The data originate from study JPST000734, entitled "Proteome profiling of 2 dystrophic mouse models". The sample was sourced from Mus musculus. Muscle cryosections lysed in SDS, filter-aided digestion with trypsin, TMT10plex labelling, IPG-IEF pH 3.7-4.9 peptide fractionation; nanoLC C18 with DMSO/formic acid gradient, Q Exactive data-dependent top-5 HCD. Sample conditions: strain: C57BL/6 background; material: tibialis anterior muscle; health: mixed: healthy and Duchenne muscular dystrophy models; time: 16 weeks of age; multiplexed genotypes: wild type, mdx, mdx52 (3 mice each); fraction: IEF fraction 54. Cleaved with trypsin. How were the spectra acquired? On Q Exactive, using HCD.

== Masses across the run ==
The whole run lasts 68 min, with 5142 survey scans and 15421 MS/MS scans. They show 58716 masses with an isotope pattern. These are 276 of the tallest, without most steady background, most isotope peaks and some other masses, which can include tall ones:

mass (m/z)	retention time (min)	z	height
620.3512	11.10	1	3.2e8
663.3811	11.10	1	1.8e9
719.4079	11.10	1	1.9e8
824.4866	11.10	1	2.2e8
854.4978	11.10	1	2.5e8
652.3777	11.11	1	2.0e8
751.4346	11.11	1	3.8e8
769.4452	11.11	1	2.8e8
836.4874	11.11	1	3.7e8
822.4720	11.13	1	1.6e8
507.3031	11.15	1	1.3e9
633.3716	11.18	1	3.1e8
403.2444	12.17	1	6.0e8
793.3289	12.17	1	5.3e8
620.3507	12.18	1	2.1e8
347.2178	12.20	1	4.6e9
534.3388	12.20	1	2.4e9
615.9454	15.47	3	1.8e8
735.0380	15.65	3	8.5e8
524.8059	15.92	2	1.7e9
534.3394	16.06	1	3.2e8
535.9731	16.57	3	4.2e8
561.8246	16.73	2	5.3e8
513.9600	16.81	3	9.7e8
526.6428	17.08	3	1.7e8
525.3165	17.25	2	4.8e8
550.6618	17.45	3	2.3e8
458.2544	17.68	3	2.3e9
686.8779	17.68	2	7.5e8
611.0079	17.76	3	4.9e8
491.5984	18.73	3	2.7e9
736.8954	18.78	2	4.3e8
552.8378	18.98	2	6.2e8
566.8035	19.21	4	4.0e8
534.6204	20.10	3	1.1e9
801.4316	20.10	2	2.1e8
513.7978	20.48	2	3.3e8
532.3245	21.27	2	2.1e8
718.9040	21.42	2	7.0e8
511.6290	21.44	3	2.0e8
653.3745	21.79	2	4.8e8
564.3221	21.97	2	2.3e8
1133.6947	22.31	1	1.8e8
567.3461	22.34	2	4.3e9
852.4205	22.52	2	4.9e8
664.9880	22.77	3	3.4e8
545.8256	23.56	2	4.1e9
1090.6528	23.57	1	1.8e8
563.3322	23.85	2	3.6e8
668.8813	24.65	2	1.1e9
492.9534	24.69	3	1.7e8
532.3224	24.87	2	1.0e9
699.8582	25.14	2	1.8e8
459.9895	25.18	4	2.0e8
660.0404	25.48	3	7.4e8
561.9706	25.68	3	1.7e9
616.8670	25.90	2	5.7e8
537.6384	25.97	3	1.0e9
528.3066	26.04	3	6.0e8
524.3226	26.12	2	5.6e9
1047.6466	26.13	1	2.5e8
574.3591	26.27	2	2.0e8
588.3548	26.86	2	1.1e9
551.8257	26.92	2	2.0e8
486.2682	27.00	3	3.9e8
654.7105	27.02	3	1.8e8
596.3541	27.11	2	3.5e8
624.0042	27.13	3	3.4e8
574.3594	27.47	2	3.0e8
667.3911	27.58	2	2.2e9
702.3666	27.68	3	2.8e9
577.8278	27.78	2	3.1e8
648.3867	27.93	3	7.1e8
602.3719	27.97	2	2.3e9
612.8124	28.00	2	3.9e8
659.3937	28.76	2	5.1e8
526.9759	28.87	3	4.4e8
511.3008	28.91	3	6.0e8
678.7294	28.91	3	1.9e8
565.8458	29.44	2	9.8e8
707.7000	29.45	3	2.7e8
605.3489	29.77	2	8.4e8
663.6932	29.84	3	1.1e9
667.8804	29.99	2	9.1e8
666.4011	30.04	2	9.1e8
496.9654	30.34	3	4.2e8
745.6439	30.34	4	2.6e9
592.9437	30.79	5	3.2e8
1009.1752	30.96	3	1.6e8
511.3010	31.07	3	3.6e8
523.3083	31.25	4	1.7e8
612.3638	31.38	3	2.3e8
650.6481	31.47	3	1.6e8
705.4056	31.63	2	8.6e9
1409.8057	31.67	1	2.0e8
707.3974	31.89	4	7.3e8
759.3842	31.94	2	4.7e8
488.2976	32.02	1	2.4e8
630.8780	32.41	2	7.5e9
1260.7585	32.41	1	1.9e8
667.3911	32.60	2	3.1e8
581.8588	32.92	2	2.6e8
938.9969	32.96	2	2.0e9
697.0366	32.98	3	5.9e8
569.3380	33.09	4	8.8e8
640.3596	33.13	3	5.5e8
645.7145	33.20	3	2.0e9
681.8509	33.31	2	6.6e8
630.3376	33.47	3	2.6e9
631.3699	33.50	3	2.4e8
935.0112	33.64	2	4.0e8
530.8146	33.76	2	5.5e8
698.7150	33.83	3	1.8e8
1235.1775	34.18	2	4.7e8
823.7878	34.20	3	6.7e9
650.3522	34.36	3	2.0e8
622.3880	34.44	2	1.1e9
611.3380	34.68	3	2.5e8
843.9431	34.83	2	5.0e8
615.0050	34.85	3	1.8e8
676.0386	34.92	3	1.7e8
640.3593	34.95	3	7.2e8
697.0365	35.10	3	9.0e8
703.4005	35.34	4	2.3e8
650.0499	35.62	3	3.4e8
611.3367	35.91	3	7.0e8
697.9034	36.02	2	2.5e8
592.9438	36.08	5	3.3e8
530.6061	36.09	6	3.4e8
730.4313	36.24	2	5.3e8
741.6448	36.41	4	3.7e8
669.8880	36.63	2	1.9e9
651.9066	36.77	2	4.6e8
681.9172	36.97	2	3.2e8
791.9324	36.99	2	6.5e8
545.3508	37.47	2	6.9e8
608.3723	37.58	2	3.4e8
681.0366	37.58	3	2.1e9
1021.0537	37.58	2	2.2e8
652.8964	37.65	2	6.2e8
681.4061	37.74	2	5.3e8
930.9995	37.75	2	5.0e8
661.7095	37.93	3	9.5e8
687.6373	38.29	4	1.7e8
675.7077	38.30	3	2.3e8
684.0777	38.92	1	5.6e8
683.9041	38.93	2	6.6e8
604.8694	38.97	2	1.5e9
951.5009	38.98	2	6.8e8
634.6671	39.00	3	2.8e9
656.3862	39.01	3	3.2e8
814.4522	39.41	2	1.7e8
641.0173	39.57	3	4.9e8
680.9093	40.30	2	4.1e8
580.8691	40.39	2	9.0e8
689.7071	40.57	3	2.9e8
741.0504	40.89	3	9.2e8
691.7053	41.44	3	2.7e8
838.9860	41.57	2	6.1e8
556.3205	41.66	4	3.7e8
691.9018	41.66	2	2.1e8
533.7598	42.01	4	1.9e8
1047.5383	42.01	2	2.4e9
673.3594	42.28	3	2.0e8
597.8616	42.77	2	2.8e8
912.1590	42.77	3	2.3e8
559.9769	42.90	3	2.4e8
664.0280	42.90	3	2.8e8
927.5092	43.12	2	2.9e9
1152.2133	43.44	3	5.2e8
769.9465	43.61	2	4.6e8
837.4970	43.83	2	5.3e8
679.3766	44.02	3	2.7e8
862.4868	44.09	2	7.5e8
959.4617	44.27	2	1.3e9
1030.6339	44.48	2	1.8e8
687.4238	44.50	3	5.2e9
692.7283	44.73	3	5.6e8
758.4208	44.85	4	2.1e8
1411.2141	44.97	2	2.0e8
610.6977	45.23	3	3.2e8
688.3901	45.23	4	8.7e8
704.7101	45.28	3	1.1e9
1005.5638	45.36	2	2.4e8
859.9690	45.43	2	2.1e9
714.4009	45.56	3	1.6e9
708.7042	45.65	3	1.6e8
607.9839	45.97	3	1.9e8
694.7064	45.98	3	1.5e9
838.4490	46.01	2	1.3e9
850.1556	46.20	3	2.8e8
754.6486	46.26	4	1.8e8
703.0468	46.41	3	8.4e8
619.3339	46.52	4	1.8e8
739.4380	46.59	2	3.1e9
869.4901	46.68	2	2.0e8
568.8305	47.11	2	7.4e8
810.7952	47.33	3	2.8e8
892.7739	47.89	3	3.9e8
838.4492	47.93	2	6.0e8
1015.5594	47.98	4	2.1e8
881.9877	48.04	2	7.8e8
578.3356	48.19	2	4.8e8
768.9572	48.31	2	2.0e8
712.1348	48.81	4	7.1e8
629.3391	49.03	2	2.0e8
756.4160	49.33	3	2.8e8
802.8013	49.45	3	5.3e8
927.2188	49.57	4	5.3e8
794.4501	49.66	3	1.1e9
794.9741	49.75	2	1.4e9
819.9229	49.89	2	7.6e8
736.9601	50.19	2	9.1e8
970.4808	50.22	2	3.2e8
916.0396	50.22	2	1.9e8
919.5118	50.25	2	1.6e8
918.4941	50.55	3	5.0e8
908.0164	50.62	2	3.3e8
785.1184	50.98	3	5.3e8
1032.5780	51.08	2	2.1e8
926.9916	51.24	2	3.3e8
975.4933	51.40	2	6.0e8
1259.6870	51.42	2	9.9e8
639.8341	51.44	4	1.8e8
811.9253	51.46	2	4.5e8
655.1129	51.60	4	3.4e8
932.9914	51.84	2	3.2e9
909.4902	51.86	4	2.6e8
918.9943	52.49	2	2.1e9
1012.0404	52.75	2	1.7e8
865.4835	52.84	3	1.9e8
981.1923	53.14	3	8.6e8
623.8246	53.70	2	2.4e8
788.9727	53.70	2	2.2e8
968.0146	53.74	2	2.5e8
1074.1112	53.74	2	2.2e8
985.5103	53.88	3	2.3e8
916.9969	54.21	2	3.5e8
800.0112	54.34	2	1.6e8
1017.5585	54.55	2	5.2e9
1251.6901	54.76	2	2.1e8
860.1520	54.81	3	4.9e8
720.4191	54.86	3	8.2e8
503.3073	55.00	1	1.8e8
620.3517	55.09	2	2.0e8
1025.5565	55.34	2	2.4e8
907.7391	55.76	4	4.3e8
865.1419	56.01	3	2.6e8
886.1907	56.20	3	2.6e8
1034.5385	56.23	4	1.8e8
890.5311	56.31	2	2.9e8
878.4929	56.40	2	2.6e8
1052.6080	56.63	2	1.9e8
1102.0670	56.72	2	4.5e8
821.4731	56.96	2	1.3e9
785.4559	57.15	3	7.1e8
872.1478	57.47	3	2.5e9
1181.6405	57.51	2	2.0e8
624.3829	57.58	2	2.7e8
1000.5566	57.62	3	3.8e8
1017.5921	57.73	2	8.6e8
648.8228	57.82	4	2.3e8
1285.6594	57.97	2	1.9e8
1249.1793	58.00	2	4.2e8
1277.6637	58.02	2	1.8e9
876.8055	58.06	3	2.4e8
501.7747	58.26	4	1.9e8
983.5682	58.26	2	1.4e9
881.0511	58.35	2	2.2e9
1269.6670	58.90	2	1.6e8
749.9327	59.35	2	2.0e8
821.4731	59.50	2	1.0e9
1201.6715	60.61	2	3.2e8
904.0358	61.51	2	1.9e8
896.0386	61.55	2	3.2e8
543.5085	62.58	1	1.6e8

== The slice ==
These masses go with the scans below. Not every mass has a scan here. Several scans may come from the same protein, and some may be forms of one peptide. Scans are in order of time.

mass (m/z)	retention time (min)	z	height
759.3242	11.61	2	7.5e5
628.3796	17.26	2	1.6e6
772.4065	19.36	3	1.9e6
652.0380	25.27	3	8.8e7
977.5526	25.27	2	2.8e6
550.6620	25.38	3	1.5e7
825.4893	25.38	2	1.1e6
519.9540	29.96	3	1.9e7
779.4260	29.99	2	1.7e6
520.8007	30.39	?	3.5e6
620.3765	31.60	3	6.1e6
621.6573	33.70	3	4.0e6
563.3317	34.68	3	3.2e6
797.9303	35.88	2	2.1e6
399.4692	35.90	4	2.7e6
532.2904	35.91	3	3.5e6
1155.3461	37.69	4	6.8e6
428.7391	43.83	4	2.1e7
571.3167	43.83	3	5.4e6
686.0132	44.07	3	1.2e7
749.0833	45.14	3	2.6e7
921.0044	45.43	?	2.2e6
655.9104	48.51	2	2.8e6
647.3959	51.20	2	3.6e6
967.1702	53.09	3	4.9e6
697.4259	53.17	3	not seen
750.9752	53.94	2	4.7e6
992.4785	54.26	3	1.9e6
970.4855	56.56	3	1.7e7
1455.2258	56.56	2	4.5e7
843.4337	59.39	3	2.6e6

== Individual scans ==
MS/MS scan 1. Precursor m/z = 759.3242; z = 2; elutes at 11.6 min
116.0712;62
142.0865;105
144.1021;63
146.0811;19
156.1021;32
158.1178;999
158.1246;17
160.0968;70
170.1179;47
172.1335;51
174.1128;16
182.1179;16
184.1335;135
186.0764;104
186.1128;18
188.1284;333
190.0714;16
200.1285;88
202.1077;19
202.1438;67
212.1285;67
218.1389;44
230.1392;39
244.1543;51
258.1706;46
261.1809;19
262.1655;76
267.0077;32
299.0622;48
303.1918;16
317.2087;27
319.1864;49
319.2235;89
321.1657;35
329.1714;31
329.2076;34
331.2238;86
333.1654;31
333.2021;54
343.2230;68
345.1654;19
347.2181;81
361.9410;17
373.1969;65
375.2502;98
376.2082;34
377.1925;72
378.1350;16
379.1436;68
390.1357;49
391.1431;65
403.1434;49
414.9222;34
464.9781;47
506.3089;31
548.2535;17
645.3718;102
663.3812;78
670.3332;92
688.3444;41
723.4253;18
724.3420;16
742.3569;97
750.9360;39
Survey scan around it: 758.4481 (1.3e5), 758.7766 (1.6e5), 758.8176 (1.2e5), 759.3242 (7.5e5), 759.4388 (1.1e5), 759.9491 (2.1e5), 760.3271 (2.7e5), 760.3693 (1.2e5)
Ranked matches: unassigned

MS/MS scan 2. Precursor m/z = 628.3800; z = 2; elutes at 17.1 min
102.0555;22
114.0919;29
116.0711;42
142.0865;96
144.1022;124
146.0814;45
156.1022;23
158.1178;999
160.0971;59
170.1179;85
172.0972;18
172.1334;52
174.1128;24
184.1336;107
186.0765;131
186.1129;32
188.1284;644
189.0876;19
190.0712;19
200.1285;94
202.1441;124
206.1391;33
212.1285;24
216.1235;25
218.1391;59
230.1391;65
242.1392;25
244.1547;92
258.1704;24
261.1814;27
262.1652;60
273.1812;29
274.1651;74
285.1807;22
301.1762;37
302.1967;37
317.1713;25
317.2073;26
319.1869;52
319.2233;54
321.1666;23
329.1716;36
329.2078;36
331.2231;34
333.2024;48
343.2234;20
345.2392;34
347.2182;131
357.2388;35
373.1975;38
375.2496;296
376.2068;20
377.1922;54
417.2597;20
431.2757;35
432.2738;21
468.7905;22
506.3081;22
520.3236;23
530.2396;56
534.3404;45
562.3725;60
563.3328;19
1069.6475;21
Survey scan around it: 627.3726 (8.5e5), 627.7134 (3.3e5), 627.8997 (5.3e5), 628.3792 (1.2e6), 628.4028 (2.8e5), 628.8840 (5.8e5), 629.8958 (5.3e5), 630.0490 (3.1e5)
Ranked matches: unidentified

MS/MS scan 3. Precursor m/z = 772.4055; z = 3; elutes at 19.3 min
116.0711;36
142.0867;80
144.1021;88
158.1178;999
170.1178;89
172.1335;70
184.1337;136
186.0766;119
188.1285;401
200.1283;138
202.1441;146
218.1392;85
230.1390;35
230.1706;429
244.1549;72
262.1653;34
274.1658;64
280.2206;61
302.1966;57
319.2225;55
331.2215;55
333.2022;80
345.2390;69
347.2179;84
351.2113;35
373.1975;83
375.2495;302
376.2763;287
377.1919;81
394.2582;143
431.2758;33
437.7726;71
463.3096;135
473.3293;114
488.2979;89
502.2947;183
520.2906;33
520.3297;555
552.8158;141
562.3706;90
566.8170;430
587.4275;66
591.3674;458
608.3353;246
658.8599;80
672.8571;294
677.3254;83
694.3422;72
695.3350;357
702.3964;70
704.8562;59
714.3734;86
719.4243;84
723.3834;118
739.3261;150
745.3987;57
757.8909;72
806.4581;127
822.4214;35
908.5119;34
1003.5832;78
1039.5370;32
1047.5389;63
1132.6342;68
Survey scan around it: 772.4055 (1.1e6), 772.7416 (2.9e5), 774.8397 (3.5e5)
Ranked matches:
- (tmt)-K(tmt)AESEEM(ox)ETSQAGSK(tmt), probability 0.99
From: Heat shock 70 kDa protein 4 (Hspa4, Q61316)
Peak assignments: 230.17 is tag ion; 351.21 is y(5)-H2O^2; 376.28 is y(1); 394.26 is b(3)^2; 437.77 is b(4)^2; 463.31 is y(2); 502.29 is b(5)^2; 520.33 is y(3); 566.82 is b(6)^2; 587.43 is b(1); 591.37 is y(4); 702.40 is y(5)-NH3; 704.86 is b(8)^2; 719.42 is y(5); 806.46 is y(6); 1003.58 is b(5); 1132.63 is b(6)

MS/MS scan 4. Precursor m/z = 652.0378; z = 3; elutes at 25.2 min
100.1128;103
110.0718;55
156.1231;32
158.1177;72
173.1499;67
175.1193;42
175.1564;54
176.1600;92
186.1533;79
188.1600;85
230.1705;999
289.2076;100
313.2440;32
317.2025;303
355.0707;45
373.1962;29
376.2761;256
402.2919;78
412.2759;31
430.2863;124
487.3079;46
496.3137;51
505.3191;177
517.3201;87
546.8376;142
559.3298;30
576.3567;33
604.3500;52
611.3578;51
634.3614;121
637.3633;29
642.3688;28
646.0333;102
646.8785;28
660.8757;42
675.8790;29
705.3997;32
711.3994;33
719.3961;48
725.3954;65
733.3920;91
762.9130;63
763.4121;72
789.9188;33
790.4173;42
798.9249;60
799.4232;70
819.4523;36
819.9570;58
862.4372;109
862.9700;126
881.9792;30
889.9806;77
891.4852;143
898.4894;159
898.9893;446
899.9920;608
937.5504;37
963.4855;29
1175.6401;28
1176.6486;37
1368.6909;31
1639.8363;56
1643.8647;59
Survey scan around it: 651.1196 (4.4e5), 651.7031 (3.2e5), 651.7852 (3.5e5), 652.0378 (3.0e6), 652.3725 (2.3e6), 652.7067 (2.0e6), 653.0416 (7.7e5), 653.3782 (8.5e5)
Ranked matches:
- (tmt)-SLSSEETK(tmt)EEK(tmt), probability 0.99
From: Steroid receptor RNA activator 1 (Sra1, Q80VJ2)
Peak assignments: 230.17 is tag ion; 289.21 is a(1); 317.20 is b(1); 376.28 is y(1); 402.29 is a(2); 412.28 is b(2)-H2O; 430.29 is b(2); 487.31 is y(2)-H2O; 496.31 is y(4)^2; 505.32 is y(2); 517.32 is b(3); 546.84 is y(5)^2; 576.36 is a(4); 604.35 is b(4); 611.36 is y(6)^2; 634.36 is y(3); 646.03 is p-H2O^3; 660.88 is b(8)^2; 675.88 is y(7)^2; 705.40 is a(5); 719.40 is y(8)^2; 725.40 is b(9)^2; 733.39 is b(5); 762.91 is y(9)^2; 763.41 is y(9)^2 iso1; 789.92 is b(10)^2; 790.42 is b(10)^2 iso1; 819.45 is y(10)^2; 819.96 is y(10)^2 iso1; 862.44 is b(6); 963.49 is b(7)

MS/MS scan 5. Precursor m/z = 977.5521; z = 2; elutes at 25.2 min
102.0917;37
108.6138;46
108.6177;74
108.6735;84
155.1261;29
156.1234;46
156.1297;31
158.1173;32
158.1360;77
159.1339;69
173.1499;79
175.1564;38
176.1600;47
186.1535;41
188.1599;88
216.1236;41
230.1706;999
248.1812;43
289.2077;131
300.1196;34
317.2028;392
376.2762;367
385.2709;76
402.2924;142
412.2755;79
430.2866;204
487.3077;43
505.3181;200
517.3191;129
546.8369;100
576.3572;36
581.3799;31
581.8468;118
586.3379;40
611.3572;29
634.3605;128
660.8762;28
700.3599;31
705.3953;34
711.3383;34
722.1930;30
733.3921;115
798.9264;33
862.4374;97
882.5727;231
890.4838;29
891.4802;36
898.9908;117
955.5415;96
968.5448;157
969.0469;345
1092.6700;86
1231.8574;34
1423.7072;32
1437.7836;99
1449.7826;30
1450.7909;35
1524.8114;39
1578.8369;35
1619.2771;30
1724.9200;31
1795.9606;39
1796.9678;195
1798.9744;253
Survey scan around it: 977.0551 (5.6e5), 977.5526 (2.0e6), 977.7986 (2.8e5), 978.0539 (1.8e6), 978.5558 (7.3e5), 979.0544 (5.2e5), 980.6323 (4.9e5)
Same neutral mass as scan 4, at another charge and at about the same time. Recurring here: scan 4's b(5), b(6), b(8)^2, y(1), y(2), y(3), y(5)^2 and y(6)^2.
Ranked matches:
- (tmt)-SLSSEETK(tmt)EEK(tmt), probability 0.99
From: Steroid receptor RNA activator 1 (Sra1, Q80VJ2)
Peak assignments: 230.17 is tag ion; 289.21 is a(1); 317.20 is b(1); 376.28 is y(1); 402.29 is a(2); 412.28 is b(2)-H2O; 430.29 is b(2); 487.31 is y(2)-H2O; 505.32 is y(2); 517.32 is b(3); 546.84 is y(5)^2; 586.34 is b(4)-H2O; 611.36 is y(6)^2; 634.36 is y(3); 660.88 is b(8)^2; 705.40 is a(5); 733.39 is b(5); 862.44 is b(6); 968.54 is p-H2O^2; 969.05 is p-NH3^2; 1092.67 is y(5); 1437.78 is y(8); 1449.78 is b(9); 1450.79 is b(9) iso1; 1524.81 is y(9); 1578.84 is b(10)

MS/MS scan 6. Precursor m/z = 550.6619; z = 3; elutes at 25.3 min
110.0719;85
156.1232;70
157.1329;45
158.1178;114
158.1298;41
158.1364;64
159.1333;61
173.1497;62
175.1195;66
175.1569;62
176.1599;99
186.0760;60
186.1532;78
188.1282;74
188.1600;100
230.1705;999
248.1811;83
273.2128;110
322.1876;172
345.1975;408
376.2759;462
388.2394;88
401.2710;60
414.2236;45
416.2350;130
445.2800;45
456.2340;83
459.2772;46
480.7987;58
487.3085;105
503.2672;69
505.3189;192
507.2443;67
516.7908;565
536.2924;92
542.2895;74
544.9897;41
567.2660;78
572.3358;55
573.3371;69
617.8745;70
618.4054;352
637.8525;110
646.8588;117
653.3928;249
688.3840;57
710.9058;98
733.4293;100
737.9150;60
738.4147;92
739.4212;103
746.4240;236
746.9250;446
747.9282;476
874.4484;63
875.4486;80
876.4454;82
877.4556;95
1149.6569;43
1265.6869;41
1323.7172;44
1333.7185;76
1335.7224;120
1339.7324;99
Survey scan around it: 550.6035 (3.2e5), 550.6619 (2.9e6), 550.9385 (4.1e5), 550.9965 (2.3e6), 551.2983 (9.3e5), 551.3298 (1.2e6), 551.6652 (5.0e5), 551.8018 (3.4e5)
Ranked matches:
- (tmt)-DASGK(tmt)DIEK(tmt), probability 0.99
From: Trafficking protein particle complex 8 (Trappc8, A0A286YCX6)
Peak assignments: 230.17 is tag ion; 345.20 is b(1); 376.28 is y(1); 388.24 is a(2); 416.24 is b(2); 459.28 is b(5)^2; 487.31 is y(2)-H2O; 503.27 is b(3); 505.32 is y(2); 516.79 is b(6)^2; 544.99 is p-NH3^3; 573.34 is b(7)^2; 617.87 is y(7)^2; 618.41 is y(3); 637.85 is b(8)^2; 653.39 is y(8)^2; 733.43 is y(4)

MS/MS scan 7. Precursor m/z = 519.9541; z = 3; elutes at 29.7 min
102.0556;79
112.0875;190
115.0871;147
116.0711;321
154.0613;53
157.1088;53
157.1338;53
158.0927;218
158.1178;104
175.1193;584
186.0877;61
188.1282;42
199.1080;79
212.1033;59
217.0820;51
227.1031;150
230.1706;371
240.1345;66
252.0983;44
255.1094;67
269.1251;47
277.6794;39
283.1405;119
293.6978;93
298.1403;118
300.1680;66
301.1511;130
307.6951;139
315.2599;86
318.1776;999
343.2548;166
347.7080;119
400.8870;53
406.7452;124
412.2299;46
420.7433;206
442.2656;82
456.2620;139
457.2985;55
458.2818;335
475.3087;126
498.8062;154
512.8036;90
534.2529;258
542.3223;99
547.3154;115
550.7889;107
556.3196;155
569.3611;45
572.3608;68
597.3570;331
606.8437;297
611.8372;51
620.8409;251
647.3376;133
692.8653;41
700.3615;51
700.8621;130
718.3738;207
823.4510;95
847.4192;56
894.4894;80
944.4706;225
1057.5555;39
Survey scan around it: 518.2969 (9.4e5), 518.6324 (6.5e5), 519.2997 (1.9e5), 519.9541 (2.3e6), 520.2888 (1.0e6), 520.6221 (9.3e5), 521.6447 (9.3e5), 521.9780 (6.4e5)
Ranked matches:
- (tmt)-IDRPEAISEE(me)R, probability 0.90
From: Small COPII coat GTPase SAR1B (Sar1b, Q9CQC9)
Peak assignments: 102.06 is immonium E; 112.09 is immonium R-NH3; 157.11 is y(1)-H2O; 158.09 is y(1)-NH3; 175.12 is y(1); 199.11 is int(PE-CO); 217.08 is int(SE); 227.10 is int(PE); 230.17 is tag ion; 298.14 is int(PEA); 300.17 is y(2)-H2O; 301.15 is y(2)-NH3; 307.70 is b(3)^2; 315.26 is a(1); 318.18 is y(2); 343.25 is b(1); 347.71 is b(4)-NH3^2; 412.23 is b(5)-NH3^2; 420.74 is b(5)^2; 456.26 is b(6)^2; 458.28 is b(2); 512.80 is b(7)^2; 534.25 is y(4); 547.32 is b(8)-H2O^2; 550.79 is y(9)^2; 556.32 is b(8)^2; 597.36 is b(3)-NH3; 611.84 is b(9)-H2O^2; 620.84 is b(9)^2; 647.34 is y(5); 700.36 is y(6)-H2O; 718.37 is y(6); 823.45 is b(5)-NH3; 847.42 is y(7); 894.49 is b(6)-NH3; 944.47 is y(8)

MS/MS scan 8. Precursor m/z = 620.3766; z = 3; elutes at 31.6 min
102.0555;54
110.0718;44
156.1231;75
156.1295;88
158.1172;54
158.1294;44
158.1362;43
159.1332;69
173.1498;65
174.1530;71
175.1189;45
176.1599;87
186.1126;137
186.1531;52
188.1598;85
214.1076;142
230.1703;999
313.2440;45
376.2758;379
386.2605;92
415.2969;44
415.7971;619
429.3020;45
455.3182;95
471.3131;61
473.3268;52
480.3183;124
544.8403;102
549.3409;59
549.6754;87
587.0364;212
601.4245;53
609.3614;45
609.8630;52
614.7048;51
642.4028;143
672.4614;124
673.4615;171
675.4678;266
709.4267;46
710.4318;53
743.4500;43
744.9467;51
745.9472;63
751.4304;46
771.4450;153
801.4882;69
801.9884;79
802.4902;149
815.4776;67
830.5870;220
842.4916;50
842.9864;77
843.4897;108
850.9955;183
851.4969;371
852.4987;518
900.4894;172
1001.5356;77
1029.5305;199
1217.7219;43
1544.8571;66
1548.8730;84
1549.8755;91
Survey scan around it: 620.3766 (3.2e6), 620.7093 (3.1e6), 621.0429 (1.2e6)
Ranked matches:
- (tmt)-LAK(succ)EEEPK(tmt)K(tmt), probability 0.90
From: MICOS complex subunit Mic27 (Apool, Q78IK4)
Peak assignments: 102.06 is immonium E; 230.17 is tag ion; 376.28 is y(1); 415.80 is y(3)^2; 471.31 is y(4)-H2O^2; 480.32 is y(4)^2; 544.84 is y(5)^2; 609.36 is y(6)^2; 609.86 is y(6)^2 iso1; 614.70 is p-NH3^3; 642.40 is b(3); 743.45 is a(4); 771.45 is b(4); 830.59 is y(3); 900.49 is b(5); 1001.54 is a(6); 1029.53 is b(6); 1217.72 is y(6)

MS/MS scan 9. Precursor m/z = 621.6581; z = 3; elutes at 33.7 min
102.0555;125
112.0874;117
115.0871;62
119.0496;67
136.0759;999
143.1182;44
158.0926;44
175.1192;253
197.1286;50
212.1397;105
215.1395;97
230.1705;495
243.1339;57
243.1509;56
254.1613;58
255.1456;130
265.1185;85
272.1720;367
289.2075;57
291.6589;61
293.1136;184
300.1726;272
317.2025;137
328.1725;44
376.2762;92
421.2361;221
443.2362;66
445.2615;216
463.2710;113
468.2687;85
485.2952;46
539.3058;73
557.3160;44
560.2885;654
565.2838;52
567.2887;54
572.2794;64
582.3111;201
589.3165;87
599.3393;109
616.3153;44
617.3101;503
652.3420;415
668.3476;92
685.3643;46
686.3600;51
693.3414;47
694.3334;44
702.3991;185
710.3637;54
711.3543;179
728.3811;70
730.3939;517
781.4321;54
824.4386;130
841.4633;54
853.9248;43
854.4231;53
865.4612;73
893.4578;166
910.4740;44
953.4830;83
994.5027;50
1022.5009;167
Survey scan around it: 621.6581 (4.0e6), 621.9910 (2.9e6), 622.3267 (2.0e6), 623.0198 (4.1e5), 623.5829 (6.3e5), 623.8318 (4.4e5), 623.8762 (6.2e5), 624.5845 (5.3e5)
Ranked matches:
- (tmt)-SQN(deam)GLYEIENGRPR, probability 0.99
From: ADP-ribose pyrophosphatase, mitochondrial (Nudt9, Q8BVU5)
Peak assignments: 102.06 is immonium E; 112.09 is immonium R-NH3; 136.08 is immonium Y; 158.09 is y(1)-NH3; 175.12 is y(1); 215.14 is int(EI-CO); 230.17 is tag ion; 243.13 is int(EI); 243.15 is y(4)^2; 254.16 is y(2)-H2O; 255.15 is y(2)-NH3; 265.12 is int(YE-CO); 272.17 is y(2); 289.21 is a(1); 291.66 is y(5)-NH3^2; 293.11 is int(YE); 300.17 is y(5)^2; 317.20 is b(1); 328.17 is int(NGR); 421.24 is y(7)^2; 445.26 is b(2); 468.27 is y(4)-NH3; 485.30 is y(4); 560.29 is b(3); 567.29 is y(9)^2; 582.31 is y(5)-NH3; 589.32 is a(4); 599.34 is y(5); 617.31 is b(4); 652.34 is y(11)^2; 702.40 is a(5); 710.36 is y(6)-H2O; 711.35 is y(6)-NH3; 728.38 is y(6); 730.39 is b(5); 824.44 is y(7)-NH3; 841.46 is y(7); 865.46 is a(6); 893.46 is b(6); 953.48 is y(8)-NH3; 994.50 is a(7); 1022.50 is b(7)

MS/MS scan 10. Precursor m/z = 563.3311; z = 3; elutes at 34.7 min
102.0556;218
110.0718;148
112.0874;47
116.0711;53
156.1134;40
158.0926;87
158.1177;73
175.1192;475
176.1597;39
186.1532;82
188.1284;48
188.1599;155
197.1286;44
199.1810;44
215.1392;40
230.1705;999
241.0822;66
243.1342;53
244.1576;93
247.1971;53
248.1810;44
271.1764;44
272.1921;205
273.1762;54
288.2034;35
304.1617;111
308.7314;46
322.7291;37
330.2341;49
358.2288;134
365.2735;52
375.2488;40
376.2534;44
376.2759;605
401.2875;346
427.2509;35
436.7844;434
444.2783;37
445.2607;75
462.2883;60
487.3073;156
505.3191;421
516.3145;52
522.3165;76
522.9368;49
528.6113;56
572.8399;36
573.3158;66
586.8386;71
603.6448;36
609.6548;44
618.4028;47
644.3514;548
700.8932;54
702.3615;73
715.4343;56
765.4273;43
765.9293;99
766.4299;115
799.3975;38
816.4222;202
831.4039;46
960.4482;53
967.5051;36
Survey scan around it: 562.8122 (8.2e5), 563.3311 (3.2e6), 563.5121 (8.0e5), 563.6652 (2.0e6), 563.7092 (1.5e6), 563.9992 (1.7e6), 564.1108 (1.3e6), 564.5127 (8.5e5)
Ranked matches:
- (tmt)-GK(tmt)LDGNQ(deam)DLIR, probability 0.90
- (tmt)-GK(tmt)LDGN(deam)QDLIR, probability 0.05
The fragments leave the site open.
From: Isocitrate dehydrogenase [NADP], mitochondrial (Idh2, P54071)
Peak assignments, taking the likeliest candidate: 112.09 is immonium R-NH3; 158.09 is y(1)-NH3; 175.12 is y(1); 230.17 is tag ion; 271.18 is y(2)-NH3; 288.20 is y(2); 322.73 is b(2)^2; 401.29 is y(3); 436.78 is b(4)^2; 516.31 is y(4); 522.32 is b(6)^2; 586.84 is b(7)^2; 644.35 is b(8)^2; 700.89 is b(9)^2; 799.40 is y(7)-NH3; 816.42 is y(7)

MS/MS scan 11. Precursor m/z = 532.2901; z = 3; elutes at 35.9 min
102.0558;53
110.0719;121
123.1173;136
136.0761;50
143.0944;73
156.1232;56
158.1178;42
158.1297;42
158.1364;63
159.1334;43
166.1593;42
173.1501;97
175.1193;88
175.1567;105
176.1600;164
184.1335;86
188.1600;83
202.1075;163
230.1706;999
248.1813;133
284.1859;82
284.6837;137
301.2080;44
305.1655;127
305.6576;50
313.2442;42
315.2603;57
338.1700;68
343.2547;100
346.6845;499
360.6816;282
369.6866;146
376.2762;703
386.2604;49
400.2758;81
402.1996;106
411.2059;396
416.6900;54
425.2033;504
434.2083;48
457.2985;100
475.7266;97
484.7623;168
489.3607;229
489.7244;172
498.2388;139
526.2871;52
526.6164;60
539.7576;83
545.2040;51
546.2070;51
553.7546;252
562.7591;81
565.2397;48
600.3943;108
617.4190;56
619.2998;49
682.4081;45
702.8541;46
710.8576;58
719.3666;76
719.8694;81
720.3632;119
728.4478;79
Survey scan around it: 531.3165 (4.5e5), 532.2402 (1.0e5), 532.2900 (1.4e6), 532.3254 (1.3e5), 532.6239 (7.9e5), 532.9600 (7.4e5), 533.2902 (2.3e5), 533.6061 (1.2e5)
Ranked matches:
- (tmt)-LGGPQEEQIK(tmt) and a calcium ion in place of two protons (+37.947 Da), position not fixed by the fragments, probability 0.90
From: Transaldolase (Taldo1, Q93092)
Peak assignments: 102.06 is immonium E; 230.17 is tag ion; 315.26 is a(1); 343.25 is b(1); 376.28 is y(1); 400.28 is b(2); 457.30 is b(3); 489.36 is y(2); 526.29 is p-H2O^3; 526.62 is p-NH3^3; 600.39 is y(3)-NH3; 617.42 is y(3); 682.41 is b(5); 728.45 is y(4)-H2O

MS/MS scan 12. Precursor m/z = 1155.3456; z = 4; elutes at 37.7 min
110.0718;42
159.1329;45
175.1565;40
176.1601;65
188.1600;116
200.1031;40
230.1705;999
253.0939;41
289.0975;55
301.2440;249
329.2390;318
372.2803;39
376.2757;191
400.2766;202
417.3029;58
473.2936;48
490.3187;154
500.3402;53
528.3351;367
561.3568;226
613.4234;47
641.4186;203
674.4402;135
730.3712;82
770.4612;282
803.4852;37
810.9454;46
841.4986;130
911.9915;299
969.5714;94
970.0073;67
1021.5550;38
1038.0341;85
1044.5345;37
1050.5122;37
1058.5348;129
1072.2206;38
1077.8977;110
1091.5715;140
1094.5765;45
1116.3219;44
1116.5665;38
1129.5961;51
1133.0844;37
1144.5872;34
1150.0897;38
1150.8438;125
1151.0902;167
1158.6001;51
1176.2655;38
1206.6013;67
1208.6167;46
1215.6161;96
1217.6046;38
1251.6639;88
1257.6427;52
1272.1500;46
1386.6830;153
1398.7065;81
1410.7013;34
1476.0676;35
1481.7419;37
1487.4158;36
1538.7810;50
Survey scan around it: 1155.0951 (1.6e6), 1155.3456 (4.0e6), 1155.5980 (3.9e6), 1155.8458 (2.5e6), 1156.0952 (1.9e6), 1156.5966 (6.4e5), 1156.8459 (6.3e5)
Ranked matches:
- (tmt)-VAQLEAQC(cam)QEPC(cam)K(tmt)DSVQIHDTTGK(tmt)DC(cam)QEIANK(tmt) isolated at M+1, probability 0.99
From: Fibrinogen gamma chain (Fgg, Q8VCM7)
Peak assignments: 110.07 is immonium H; 200.10 is int(AQ); 230.17 is tag ion; 253.09 is int(HD); 289.10 is int(QC(cam)); 301.24 is a(1); 329.24 is b(1); 372.28 is a(2); 376.28 is y(1); 400.28 is b(2); 473.29 is y(2)-NH3; 490.32 is y(2); 500.34 is a(3); 528.34 is b(3); 561.36 is y(3); 613.42 is a(4); 641.42 is b(4); 674.44 is y(4); 730.37 is int(PC(cam)K(tmt)D); 770.46 is b(5); 803.49 is y(5); 810.95 is y(10)^2; 841.50 is b(6); 911.99 is y(12)^2; 1038.03 is y(14)^2; 1058.53 is b(14)^2; 1077.90 is y(22)^3; 1091.57 is y(7); 1094.58 is y(15)^2; 1129.60 is b(8); 1150.09 is y(16)-NH3^2; 1150.84 is p-NH3^4; 1151.09 is p-NH3^4 iso1; 1158.60 is y(16)^2; 1176.27 is b(25)^3; 1206.60 is y(8); 1215.62 is b(17)^2; 1251.66 is y(18)^2; 1257.64 is b(9); 1272.15 is b(18)^2; 1386.68 is b(10)

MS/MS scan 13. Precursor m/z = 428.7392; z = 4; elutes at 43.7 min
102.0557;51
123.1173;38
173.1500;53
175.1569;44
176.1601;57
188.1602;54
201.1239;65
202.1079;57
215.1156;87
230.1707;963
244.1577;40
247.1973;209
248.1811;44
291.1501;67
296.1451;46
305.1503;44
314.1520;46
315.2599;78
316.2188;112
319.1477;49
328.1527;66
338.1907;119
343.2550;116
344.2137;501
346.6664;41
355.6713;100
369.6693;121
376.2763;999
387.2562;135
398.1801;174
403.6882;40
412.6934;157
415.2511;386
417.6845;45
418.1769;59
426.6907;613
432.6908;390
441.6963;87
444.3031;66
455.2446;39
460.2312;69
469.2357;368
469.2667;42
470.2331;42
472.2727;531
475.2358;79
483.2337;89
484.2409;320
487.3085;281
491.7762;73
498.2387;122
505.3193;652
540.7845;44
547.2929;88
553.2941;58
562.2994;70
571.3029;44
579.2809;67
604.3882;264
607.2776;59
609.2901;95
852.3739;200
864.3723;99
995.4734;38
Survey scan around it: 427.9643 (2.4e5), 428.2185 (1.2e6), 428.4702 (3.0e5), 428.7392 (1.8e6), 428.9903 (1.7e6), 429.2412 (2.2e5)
Ranked matches:
- (tmt)-NAGVEGSLIVEK(tmt) with a calcium ion in place of two protons (+37.947 Da) (unlocalised), probability 0.90
From: 60 kDa heat shock protein, mitochondrial (Hspd1, P63038)
Peak assignments: 102.06 is immonium E; 201.12 is int(SL); 230.17 is tag ion; 244.16 is y(2)-H2O^2; 316.22 is a(1); 344.21 is b(1); 376.28 is y(1); 387.26 is a(2); 415.25 is b(2); 455.24 is b(3)-NH3; 472.27 is b(3); 487.31 is y(2)-H2O; 505.32 is y(2); 562.30 is y(8)-H2O^2; 571.30 is y(8)^2; 604.39 is y(3); 864.37 is b(7)-H2O; 995.47 is b(8)

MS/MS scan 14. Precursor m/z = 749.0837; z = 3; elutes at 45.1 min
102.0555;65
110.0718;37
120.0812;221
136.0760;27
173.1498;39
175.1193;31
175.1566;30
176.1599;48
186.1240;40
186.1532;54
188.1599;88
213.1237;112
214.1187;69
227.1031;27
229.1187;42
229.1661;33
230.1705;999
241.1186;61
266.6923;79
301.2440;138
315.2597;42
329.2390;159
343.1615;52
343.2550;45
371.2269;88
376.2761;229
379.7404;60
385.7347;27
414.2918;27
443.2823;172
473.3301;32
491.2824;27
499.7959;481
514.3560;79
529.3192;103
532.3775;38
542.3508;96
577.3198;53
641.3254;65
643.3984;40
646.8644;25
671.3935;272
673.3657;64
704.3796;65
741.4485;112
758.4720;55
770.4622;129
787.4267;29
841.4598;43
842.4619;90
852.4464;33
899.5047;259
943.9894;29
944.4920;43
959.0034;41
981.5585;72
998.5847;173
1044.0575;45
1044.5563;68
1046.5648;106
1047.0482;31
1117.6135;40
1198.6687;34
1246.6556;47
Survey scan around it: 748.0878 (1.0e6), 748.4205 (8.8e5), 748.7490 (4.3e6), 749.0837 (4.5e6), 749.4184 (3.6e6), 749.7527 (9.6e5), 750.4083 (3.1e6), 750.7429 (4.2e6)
Ranked matches:
- (tmt)-IAEQVEIFHQEK(succ)SK(tmt) isolated at M+1, probability 0.40
From: Catenin alpha-2 (Ctnna2, Q61301), if the peptide is right
Peak assignments: 102.06 is immonium E; 110.07 is immonium H; 120.08 is immonium F; 230.17 is tag ion; 315.26 is a(1); 343.26 is b(1); 376.28 is y(1); 414.29 is b(2); 643.40 is a(4); 671.39 is b(4); 673.37 is y(8)^2; 704.38 is b(10)-NH3^2; 770.46 is b(5); 787.43 is y(10)^2; 899.50 is b(6)

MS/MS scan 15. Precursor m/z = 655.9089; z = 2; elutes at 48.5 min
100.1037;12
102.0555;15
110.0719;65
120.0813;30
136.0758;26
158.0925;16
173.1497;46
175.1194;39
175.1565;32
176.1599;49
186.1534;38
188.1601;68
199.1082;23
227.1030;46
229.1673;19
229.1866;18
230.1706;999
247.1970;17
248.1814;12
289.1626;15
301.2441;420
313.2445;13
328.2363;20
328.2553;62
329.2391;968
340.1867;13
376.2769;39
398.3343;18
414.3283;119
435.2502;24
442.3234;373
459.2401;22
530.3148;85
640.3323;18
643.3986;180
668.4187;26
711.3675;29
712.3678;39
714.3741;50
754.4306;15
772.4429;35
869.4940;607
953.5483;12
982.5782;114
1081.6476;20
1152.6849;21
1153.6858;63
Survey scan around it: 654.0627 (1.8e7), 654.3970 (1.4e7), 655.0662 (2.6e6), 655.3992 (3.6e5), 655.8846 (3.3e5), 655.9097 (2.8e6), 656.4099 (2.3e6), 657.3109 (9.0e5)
Ranked matches: no peptide assigned

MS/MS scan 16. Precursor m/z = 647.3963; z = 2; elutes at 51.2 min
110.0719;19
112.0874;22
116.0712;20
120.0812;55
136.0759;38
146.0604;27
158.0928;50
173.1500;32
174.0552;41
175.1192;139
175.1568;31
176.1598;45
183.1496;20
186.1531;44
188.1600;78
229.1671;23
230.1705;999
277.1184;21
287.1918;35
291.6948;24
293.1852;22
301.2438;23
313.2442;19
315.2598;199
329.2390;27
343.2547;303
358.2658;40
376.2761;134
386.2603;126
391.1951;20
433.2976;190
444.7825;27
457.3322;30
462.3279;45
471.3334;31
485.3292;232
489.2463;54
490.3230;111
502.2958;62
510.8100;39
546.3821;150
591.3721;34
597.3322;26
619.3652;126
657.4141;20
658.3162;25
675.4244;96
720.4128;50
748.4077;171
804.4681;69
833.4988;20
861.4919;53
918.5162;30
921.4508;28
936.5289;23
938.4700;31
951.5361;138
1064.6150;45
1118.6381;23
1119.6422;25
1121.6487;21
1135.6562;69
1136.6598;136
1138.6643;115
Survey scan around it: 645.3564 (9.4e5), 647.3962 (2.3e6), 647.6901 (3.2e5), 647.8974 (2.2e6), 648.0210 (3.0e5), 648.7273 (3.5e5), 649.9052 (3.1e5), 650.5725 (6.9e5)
Ranked matches:
- (tmt)-LFEELGK(tmt), probability 0.99
From: Heat shock 70 kDa protein 4 (Hspa4, Q61316) (or a close relative)
Peak assignments: 120.08 is immonium F; 230.17 is tag ion; 315.26 is a(1); 343.25 is b(1); 358.27 is y(1)-H2O; 376.28 is y(1); 433.30 is y(2); 462.33 is a(2); 490.32 is b(2); 546.38 is y(3); 591.37 is a(3); 619.37 is b(3); 657.41 is y(4)-H2O; 675.42 is y(4); 720.41 is a(4); 748.41 is b(4); 804.47 is y(5); 833.50 is a(5); 861.49 is b(5); 918.52 is b(6); 951.54 is y(6)

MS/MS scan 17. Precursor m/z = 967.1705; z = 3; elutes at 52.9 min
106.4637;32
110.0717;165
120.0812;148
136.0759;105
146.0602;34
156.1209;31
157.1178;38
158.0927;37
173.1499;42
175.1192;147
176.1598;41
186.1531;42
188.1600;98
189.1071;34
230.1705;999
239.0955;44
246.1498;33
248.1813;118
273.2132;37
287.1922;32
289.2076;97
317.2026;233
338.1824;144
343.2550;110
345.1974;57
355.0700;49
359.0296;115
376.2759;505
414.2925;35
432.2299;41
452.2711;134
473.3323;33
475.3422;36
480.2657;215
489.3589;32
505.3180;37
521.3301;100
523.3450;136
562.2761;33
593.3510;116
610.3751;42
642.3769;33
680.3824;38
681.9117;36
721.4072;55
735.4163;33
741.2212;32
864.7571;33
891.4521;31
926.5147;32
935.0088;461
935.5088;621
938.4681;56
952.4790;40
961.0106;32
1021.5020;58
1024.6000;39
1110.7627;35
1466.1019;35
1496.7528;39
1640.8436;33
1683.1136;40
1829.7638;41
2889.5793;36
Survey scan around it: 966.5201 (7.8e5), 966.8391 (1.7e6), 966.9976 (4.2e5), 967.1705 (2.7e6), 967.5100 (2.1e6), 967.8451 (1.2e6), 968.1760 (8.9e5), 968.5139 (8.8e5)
Ranked matches: none found

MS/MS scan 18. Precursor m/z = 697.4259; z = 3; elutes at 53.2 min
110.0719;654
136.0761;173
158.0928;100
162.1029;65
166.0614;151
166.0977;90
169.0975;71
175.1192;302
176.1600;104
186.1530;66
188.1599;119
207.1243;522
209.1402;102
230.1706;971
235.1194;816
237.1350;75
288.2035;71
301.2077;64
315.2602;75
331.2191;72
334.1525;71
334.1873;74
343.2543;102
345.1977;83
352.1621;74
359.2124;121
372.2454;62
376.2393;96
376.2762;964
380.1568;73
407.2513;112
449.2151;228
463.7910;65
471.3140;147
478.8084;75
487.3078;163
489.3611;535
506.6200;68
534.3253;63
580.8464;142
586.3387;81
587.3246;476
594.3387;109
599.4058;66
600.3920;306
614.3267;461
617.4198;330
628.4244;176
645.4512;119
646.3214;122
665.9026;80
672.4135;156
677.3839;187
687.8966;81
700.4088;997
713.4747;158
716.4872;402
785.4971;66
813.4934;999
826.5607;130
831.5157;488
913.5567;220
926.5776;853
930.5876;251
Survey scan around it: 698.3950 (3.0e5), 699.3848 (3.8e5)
Ranked matches:
- (tmt)-EK(succ)LILPHVDVQLK(tmt), probability 0.90
From: Isocitrate dehydrogenase [NADP], mitochondrial (Idh2, P54071)
Peak assignments: 110.07 is immonium H; 207.12 is int(PH-CO); 209.14 is int(HV-CO); 230.17 is tag ion; 235.12 is int(PH); 237.14 is int(HV); 331.22 is a(1); 334.19 is int(PHV); 352.16 is int(HVD); 359.21 is b(1); 376.28 is y(1); 407.25 is b(4)^2; 449.22 is int(PHVD); 463.79 is b(5)^2; 489.36 is y(2); 534.33 is y(7)^2; 580.85 is b(7)^2; 587.32 is b(2); 599.41 is y(3)-H2O; 600.39 is y(3)-NH3; 617.42 is y(3); 672.41 is a(3); 687.90 is b(9)^2; 700.41 is b(3); 716.49 is y(4); 785.50 is a(4); 813.49 is b(4); 831.52 is y(5); 913.56 is y(6)-NH3; 926.58 is b(5); 930.59 is y(6)

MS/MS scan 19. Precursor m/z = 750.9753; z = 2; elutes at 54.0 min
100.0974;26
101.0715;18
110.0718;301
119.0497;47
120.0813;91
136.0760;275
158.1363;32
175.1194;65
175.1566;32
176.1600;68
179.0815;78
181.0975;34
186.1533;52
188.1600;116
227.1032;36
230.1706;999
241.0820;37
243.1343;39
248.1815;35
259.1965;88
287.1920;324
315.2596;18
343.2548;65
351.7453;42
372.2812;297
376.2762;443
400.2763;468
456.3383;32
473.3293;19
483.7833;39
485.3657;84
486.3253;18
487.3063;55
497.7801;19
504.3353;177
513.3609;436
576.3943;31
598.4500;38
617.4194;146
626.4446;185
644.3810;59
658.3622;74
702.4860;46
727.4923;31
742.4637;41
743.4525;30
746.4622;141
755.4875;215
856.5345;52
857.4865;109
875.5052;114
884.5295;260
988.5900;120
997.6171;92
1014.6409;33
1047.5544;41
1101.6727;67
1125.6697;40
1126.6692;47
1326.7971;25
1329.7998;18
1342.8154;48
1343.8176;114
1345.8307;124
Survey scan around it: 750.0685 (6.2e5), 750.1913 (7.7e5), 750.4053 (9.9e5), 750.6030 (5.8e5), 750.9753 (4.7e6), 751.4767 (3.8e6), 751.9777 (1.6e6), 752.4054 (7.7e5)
Ranked matches:
- (tmt)-GLLLEELQK(tmt), probability 0.99
From: tRNA (cytosine(72)-C(5))-methyltransferase NSUN6 (Nsun6, Q7TS68)
Peak assignments: 101.07 is immonium Q; 230.17 is tag ion; 243.13 is int(LE); 259.20 is a(1); 287.19 is b(1); 372.28 is a(2); 376.28 is y(1); 400.28 is b(2); 485.37 is a(3); 486.33 is y(2)-H2O; 487.31 is y(2)-NH3; 504.34 is y(2); 513.36 is b(3); 598.45 is a(4); 617.42 is y(3); 626.44 is b(4); 727.49 is a(5); 742.46 is p-NH3^2; 746.46 is y(4); 755.49 is b(5); 856.53 is a(6); 857.49 is y(5)-H2O; 875.51 is y(5); 884.53 is b(6); 988.59 is y(6); 997.62 is b(7); 1101.67 is y(7); 1125.67 is b(8); 1126.67 is b(8) iso1

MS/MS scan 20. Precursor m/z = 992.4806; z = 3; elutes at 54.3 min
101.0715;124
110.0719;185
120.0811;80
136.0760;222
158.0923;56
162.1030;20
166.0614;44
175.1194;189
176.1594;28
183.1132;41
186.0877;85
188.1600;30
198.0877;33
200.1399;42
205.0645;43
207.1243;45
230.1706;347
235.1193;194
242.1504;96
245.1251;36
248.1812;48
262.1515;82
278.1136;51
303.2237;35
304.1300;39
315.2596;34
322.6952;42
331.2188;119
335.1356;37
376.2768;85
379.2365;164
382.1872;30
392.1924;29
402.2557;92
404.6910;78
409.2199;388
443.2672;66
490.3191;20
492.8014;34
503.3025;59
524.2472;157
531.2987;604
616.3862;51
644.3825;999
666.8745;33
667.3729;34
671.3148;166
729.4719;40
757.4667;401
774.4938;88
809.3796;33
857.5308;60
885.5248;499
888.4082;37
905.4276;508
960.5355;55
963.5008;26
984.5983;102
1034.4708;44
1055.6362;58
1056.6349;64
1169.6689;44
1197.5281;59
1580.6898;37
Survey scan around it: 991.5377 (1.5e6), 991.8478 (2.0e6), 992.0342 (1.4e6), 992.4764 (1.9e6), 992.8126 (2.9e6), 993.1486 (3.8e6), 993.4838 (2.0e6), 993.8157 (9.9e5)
Ranked matches:
- (tmt)-TAELLQVANYGM(ox)GGQYEPHFDFSR, probability 0.99
From: Prolyl 4-hydroxylase subunit alpha-2 (P4ha2, Q60716)
Peak assignments: 101.07 is immonium Q; 110.07 is immonium H; 120.08 is immonium F; 136.08 is immonium Y; 158.09 is y(1)-NH3; 175.12 is y(1); 186.09 is int(AN); 205.06 is int(GM(ox)); 207.12 is int(PH-CO); 230.17 is tag ion; 235.12 is int(PH); 242.15 is int(LQ); 245.13 is y(2)-NH3; 262.15 is y(2); 278.11 is int(NY); 303.22 is a(1); 331.22 is b(1); 335.14 is int(NYG); 382.19 is int(PHF); 392.19 is y(3)-NH3; 402.26 is b(2); 404.69 is y(6)^2; 409.22 is y(3); 503.30 is a(3); 524.25 is y(4); 531.30 is b(3); 616.39 is a(4); 644.38 is b(4); 671.31 is y(5); 729.47 is a(5); 757.47 is b(5); 857.53 is a(6); 885.52 is b(6); 888.41 is y(7)-NH3; 905.43 is y(7); 984.60 is b(7); 1034.47 is y(8); 1055.64 is b(8); 1056.63 is b(8) iso1; 1169.67 is b(9); 1197.53 is y(9)

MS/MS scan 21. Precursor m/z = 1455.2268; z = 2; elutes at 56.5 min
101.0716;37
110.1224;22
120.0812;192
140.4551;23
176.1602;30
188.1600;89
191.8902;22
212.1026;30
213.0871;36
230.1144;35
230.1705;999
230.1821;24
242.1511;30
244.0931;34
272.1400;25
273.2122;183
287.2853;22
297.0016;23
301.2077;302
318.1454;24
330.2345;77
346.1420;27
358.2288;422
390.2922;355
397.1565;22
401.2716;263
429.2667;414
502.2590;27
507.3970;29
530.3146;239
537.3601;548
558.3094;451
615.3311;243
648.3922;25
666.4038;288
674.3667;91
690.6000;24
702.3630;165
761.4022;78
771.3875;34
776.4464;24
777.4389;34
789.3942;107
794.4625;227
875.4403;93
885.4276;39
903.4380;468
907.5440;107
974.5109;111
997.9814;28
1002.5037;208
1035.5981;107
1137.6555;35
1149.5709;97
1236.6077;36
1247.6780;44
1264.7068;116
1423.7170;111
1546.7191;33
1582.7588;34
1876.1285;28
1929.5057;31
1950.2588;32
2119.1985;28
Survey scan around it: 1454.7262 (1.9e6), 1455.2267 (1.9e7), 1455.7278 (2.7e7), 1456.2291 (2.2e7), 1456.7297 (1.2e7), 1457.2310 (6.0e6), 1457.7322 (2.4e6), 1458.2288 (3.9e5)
Ranked matches: unknown

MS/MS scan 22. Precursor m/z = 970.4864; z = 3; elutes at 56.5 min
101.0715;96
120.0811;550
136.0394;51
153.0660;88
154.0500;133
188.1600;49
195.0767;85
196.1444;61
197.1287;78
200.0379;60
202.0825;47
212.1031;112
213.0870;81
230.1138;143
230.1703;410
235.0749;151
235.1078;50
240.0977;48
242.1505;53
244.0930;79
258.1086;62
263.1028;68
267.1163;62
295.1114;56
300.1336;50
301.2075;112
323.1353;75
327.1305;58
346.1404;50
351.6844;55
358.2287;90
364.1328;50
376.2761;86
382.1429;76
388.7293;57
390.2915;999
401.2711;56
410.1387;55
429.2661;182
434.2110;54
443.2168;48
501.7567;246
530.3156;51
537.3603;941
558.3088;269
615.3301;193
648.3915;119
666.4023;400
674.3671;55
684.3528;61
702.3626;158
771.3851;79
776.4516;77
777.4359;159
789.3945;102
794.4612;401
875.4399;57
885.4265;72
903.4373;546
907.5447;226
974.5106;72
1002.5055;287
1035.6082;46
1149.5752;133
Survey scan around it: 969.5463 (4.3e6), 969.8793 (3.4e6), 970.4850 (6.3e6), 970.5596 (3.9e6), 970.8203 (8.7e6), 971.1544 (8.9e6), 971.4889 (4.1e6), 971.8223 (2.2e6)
Ranked matches: not identified

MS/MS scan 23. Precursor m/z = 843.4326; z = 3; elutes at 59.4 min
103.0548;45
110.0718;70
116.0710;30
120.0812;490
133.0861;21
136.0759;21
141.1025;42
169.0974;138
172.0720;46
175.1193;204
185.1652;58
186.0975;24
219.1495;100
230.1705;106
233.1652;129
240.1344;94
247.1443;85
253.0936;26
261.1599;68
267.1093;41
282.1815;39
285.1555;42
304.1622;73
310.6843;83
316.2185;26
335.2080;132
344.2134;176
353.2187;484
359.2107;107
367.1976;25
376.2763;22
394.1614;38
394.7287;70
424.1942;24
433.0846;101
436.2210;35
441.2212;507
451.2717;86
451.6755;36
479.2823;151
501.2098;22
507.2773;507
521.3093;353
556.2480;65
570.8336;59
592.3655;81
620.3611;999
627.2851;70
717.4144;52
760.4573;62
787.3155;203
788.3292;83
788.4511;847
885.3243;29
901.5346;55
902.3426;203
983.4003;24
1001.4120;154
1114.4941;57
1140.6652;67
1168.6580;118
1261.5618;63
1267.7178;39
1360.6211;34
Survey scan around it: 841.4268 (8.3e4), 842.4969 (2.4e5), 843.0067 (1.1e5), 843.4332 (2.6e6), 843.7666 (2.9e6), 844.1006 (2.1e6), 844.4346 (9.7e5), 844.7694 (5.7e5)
Ranked matches:
- (tmt)-NYLPAIN(-nh3)GIVFLVDC(cam)ADHER, probability 0.70
From: Small COPII coat GTPase SAR1B (Sar1b, Q9CQC9), if the peptide is right
Peak assignments: 110.07 is immonium H; 120.08 is immonium F; 136.08 is immonium Y; 141.10 is int(PA-CO); 169.10 is int(PA); 175.12 is y(1); 219.15 is int(VF-CO); 230.17 is tag ion; 233.17 is int(FL-CO); 247.14 is int(VF); 253.09 is int(DH); 261.16 is int(FL); 267.11 is int(HE); 282.18 is int(LPA); 304.16 is y(2); 316.22 is a(1); 344.21 is b(1); 367.20 is int(N(-nh3)GIV); 394.16 is y(6)^2; 424.19 is y(3)-NH3; 436.22 is int(PAIN(-nh3)G); 441.22 is y(3); 451.68 is y(7)^2; 479.28 is a(2); 501.21 is y(8)^2; 507.28 is b(2); 556.25 is y(4); 592.37 is a(3); 620.36 is b(3); 627.29 is y(5); 717.41 is b(4); 760.46 is a(5); 787.32 is y(6); 788.45 is b(5); 885.32 is y(7)-NH3; 901.53 is b(6); 902.34 is y(7); 983.40 is y(8)-H2O; 1001.41 is y(8); 1114.49 is y(9); 1140.67 is a(9); 1168.66 is b(9); 1261.56 is y(10); 1267.72 is b(10); 1360.62 is y(11)

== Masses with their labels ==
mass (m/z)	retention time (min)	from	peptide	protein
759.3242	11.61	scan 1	unassigned	-
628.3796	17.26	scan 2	unassigned	-
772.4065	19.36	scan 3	(tmt)-K(tmt)AESEEM(ox)ETSQAGSK(tmt)	Hspa4
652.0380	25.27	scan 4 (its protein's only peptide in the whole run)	(tmt)-SLSSEETK(tmt)EEK(tmt)	Sra1 (rests on one peptide)
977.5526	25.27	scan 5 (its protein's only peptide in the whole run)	(tmt)-SLSSEETK(tmt)EEK(tmt)	Sra1 (rests on one peptide)
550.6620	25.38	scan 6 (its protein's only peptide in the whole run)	(tmt)-DASGK(tmt)DIEK(tmt)	Trappc8 (rests on one peptide)
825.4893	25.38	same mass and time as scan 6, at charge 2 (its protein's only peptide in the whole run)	(tmt)-DASGK(tmt)DIEK(tmt)	Trappc8 (rests on one peptide)
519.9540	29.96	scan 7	(tmt)-IDRPEAISEE(me)R	Sar1b
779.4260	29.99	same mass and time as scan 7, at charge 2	(tmt)-IDRPEAISEE(me)R	Sar1b
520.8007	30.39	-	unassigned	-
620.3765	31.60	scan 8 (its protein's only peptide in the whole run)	(tmt)-LAK(succ)EEEPK(tmt)K(tmt)	Apool (rests on one peptide)
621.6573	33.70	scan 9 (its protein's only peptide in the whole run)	(tmt)-SQN(deam)GLYEIENGRPR	Nudt9 (rests on one peptide)
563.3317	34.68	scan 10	(tmt)-GK(tmt)LDGNQ(deam)DLIR (site uncertain)	Idh2
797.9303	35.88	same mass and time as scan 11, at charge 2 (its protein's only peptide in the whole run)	(tmt)-LGGPQEEQIK(tmt) and a calcium ion in place of two protons (+37.947 Da), position not fixed by the fragments	Taldo1 (rests on one peptide)
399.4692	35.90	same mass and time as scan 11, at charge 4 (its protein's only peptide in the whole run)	(tmt)-LGGPQEEQIK(tmt) + a calcium ion in place of two protons (+37.947 Da) (site open)	Taldo1 (rests on one peptide)
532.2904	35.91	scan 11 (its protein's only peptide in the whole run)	(tmt)-LGGPQEEQIK(tmt), carrying a calcium ion in place of two protons (+37.947 Da) at an undetermined site	Taldo1 (rests on one peptide)
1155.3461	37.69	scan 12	(tmt)-VAQLEAQC(cam)QEPC(cam)K(tmt)DSVQIHDTTGK(tmt)DC(cam)QEIANK(tmt) isolated at M+1	Fgg
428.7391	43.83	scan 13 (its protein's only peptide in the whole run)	(tmt)-NAGVEGSLIVEK(tmt) and a calcium ion in place of two protons (+37.947 Da), position not fixed by the fragments	Hspd1 (rests on one peptide)
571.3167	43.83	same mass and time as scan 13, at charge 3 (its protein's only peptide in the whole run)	(tmt)-NAGVEGSLIVEK(tmt) with a calcium ion in place of two protons (+37.947 Da); the site is not settled	Hspd1 (rests on one peptide)
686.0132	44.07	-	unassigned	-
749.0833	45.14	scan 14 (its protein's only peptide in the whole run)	(tmt)-IAEQVEIFHQEK(succ)SK(tmt) isolated at M+1 (only a guess)	Ctnna2, if the peptide is right (rests on one peptide)
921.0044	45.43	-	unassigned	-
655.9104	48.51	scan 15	unassigned	-
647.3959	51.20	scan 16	(tmt)-LFEELGK(tmt)	Hspa4 (or a close relative)
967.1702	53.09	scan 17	unassigned	-
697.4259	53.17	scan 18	(tmt)-EK(succ)LILPHVDVQLK(tmt)	Idh2
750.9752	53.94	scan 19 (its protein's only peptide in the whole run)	(tmt)-GLLLEELQK(tmt)	Nsun6 (rests on one peptide)
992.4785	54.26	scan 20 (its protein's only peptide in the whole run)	(tmt)-TAELLQVANYGM(ox)GGQYEPHFDFSR	P4ha2 (rests on one peptide)
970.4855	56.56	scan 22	unassigned	-
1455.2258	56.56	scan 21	unassigned	-
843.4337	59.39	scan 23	(tmt)-NYLPAIN(-nh3)GIVFLVDC(cam)ADHER (uncertain)	Sar1b, if the peptide is right

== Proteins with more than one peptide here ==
- Scans 3 and 16: 2 peptides of Heat shock 70 kDa protein 4 (Hspa4, Q61316). These scans cover residues 545-559 and 699-705 of its 841 residues. 1 of the peptides could also come from a close relative.
- Scans 10 and 18: 2 peptides of Isocitrate dehydrogenase [NADP], mitochondrial (Idh2, P54071). These scans cover residues 68-80 and 383-393 of its 452 residues.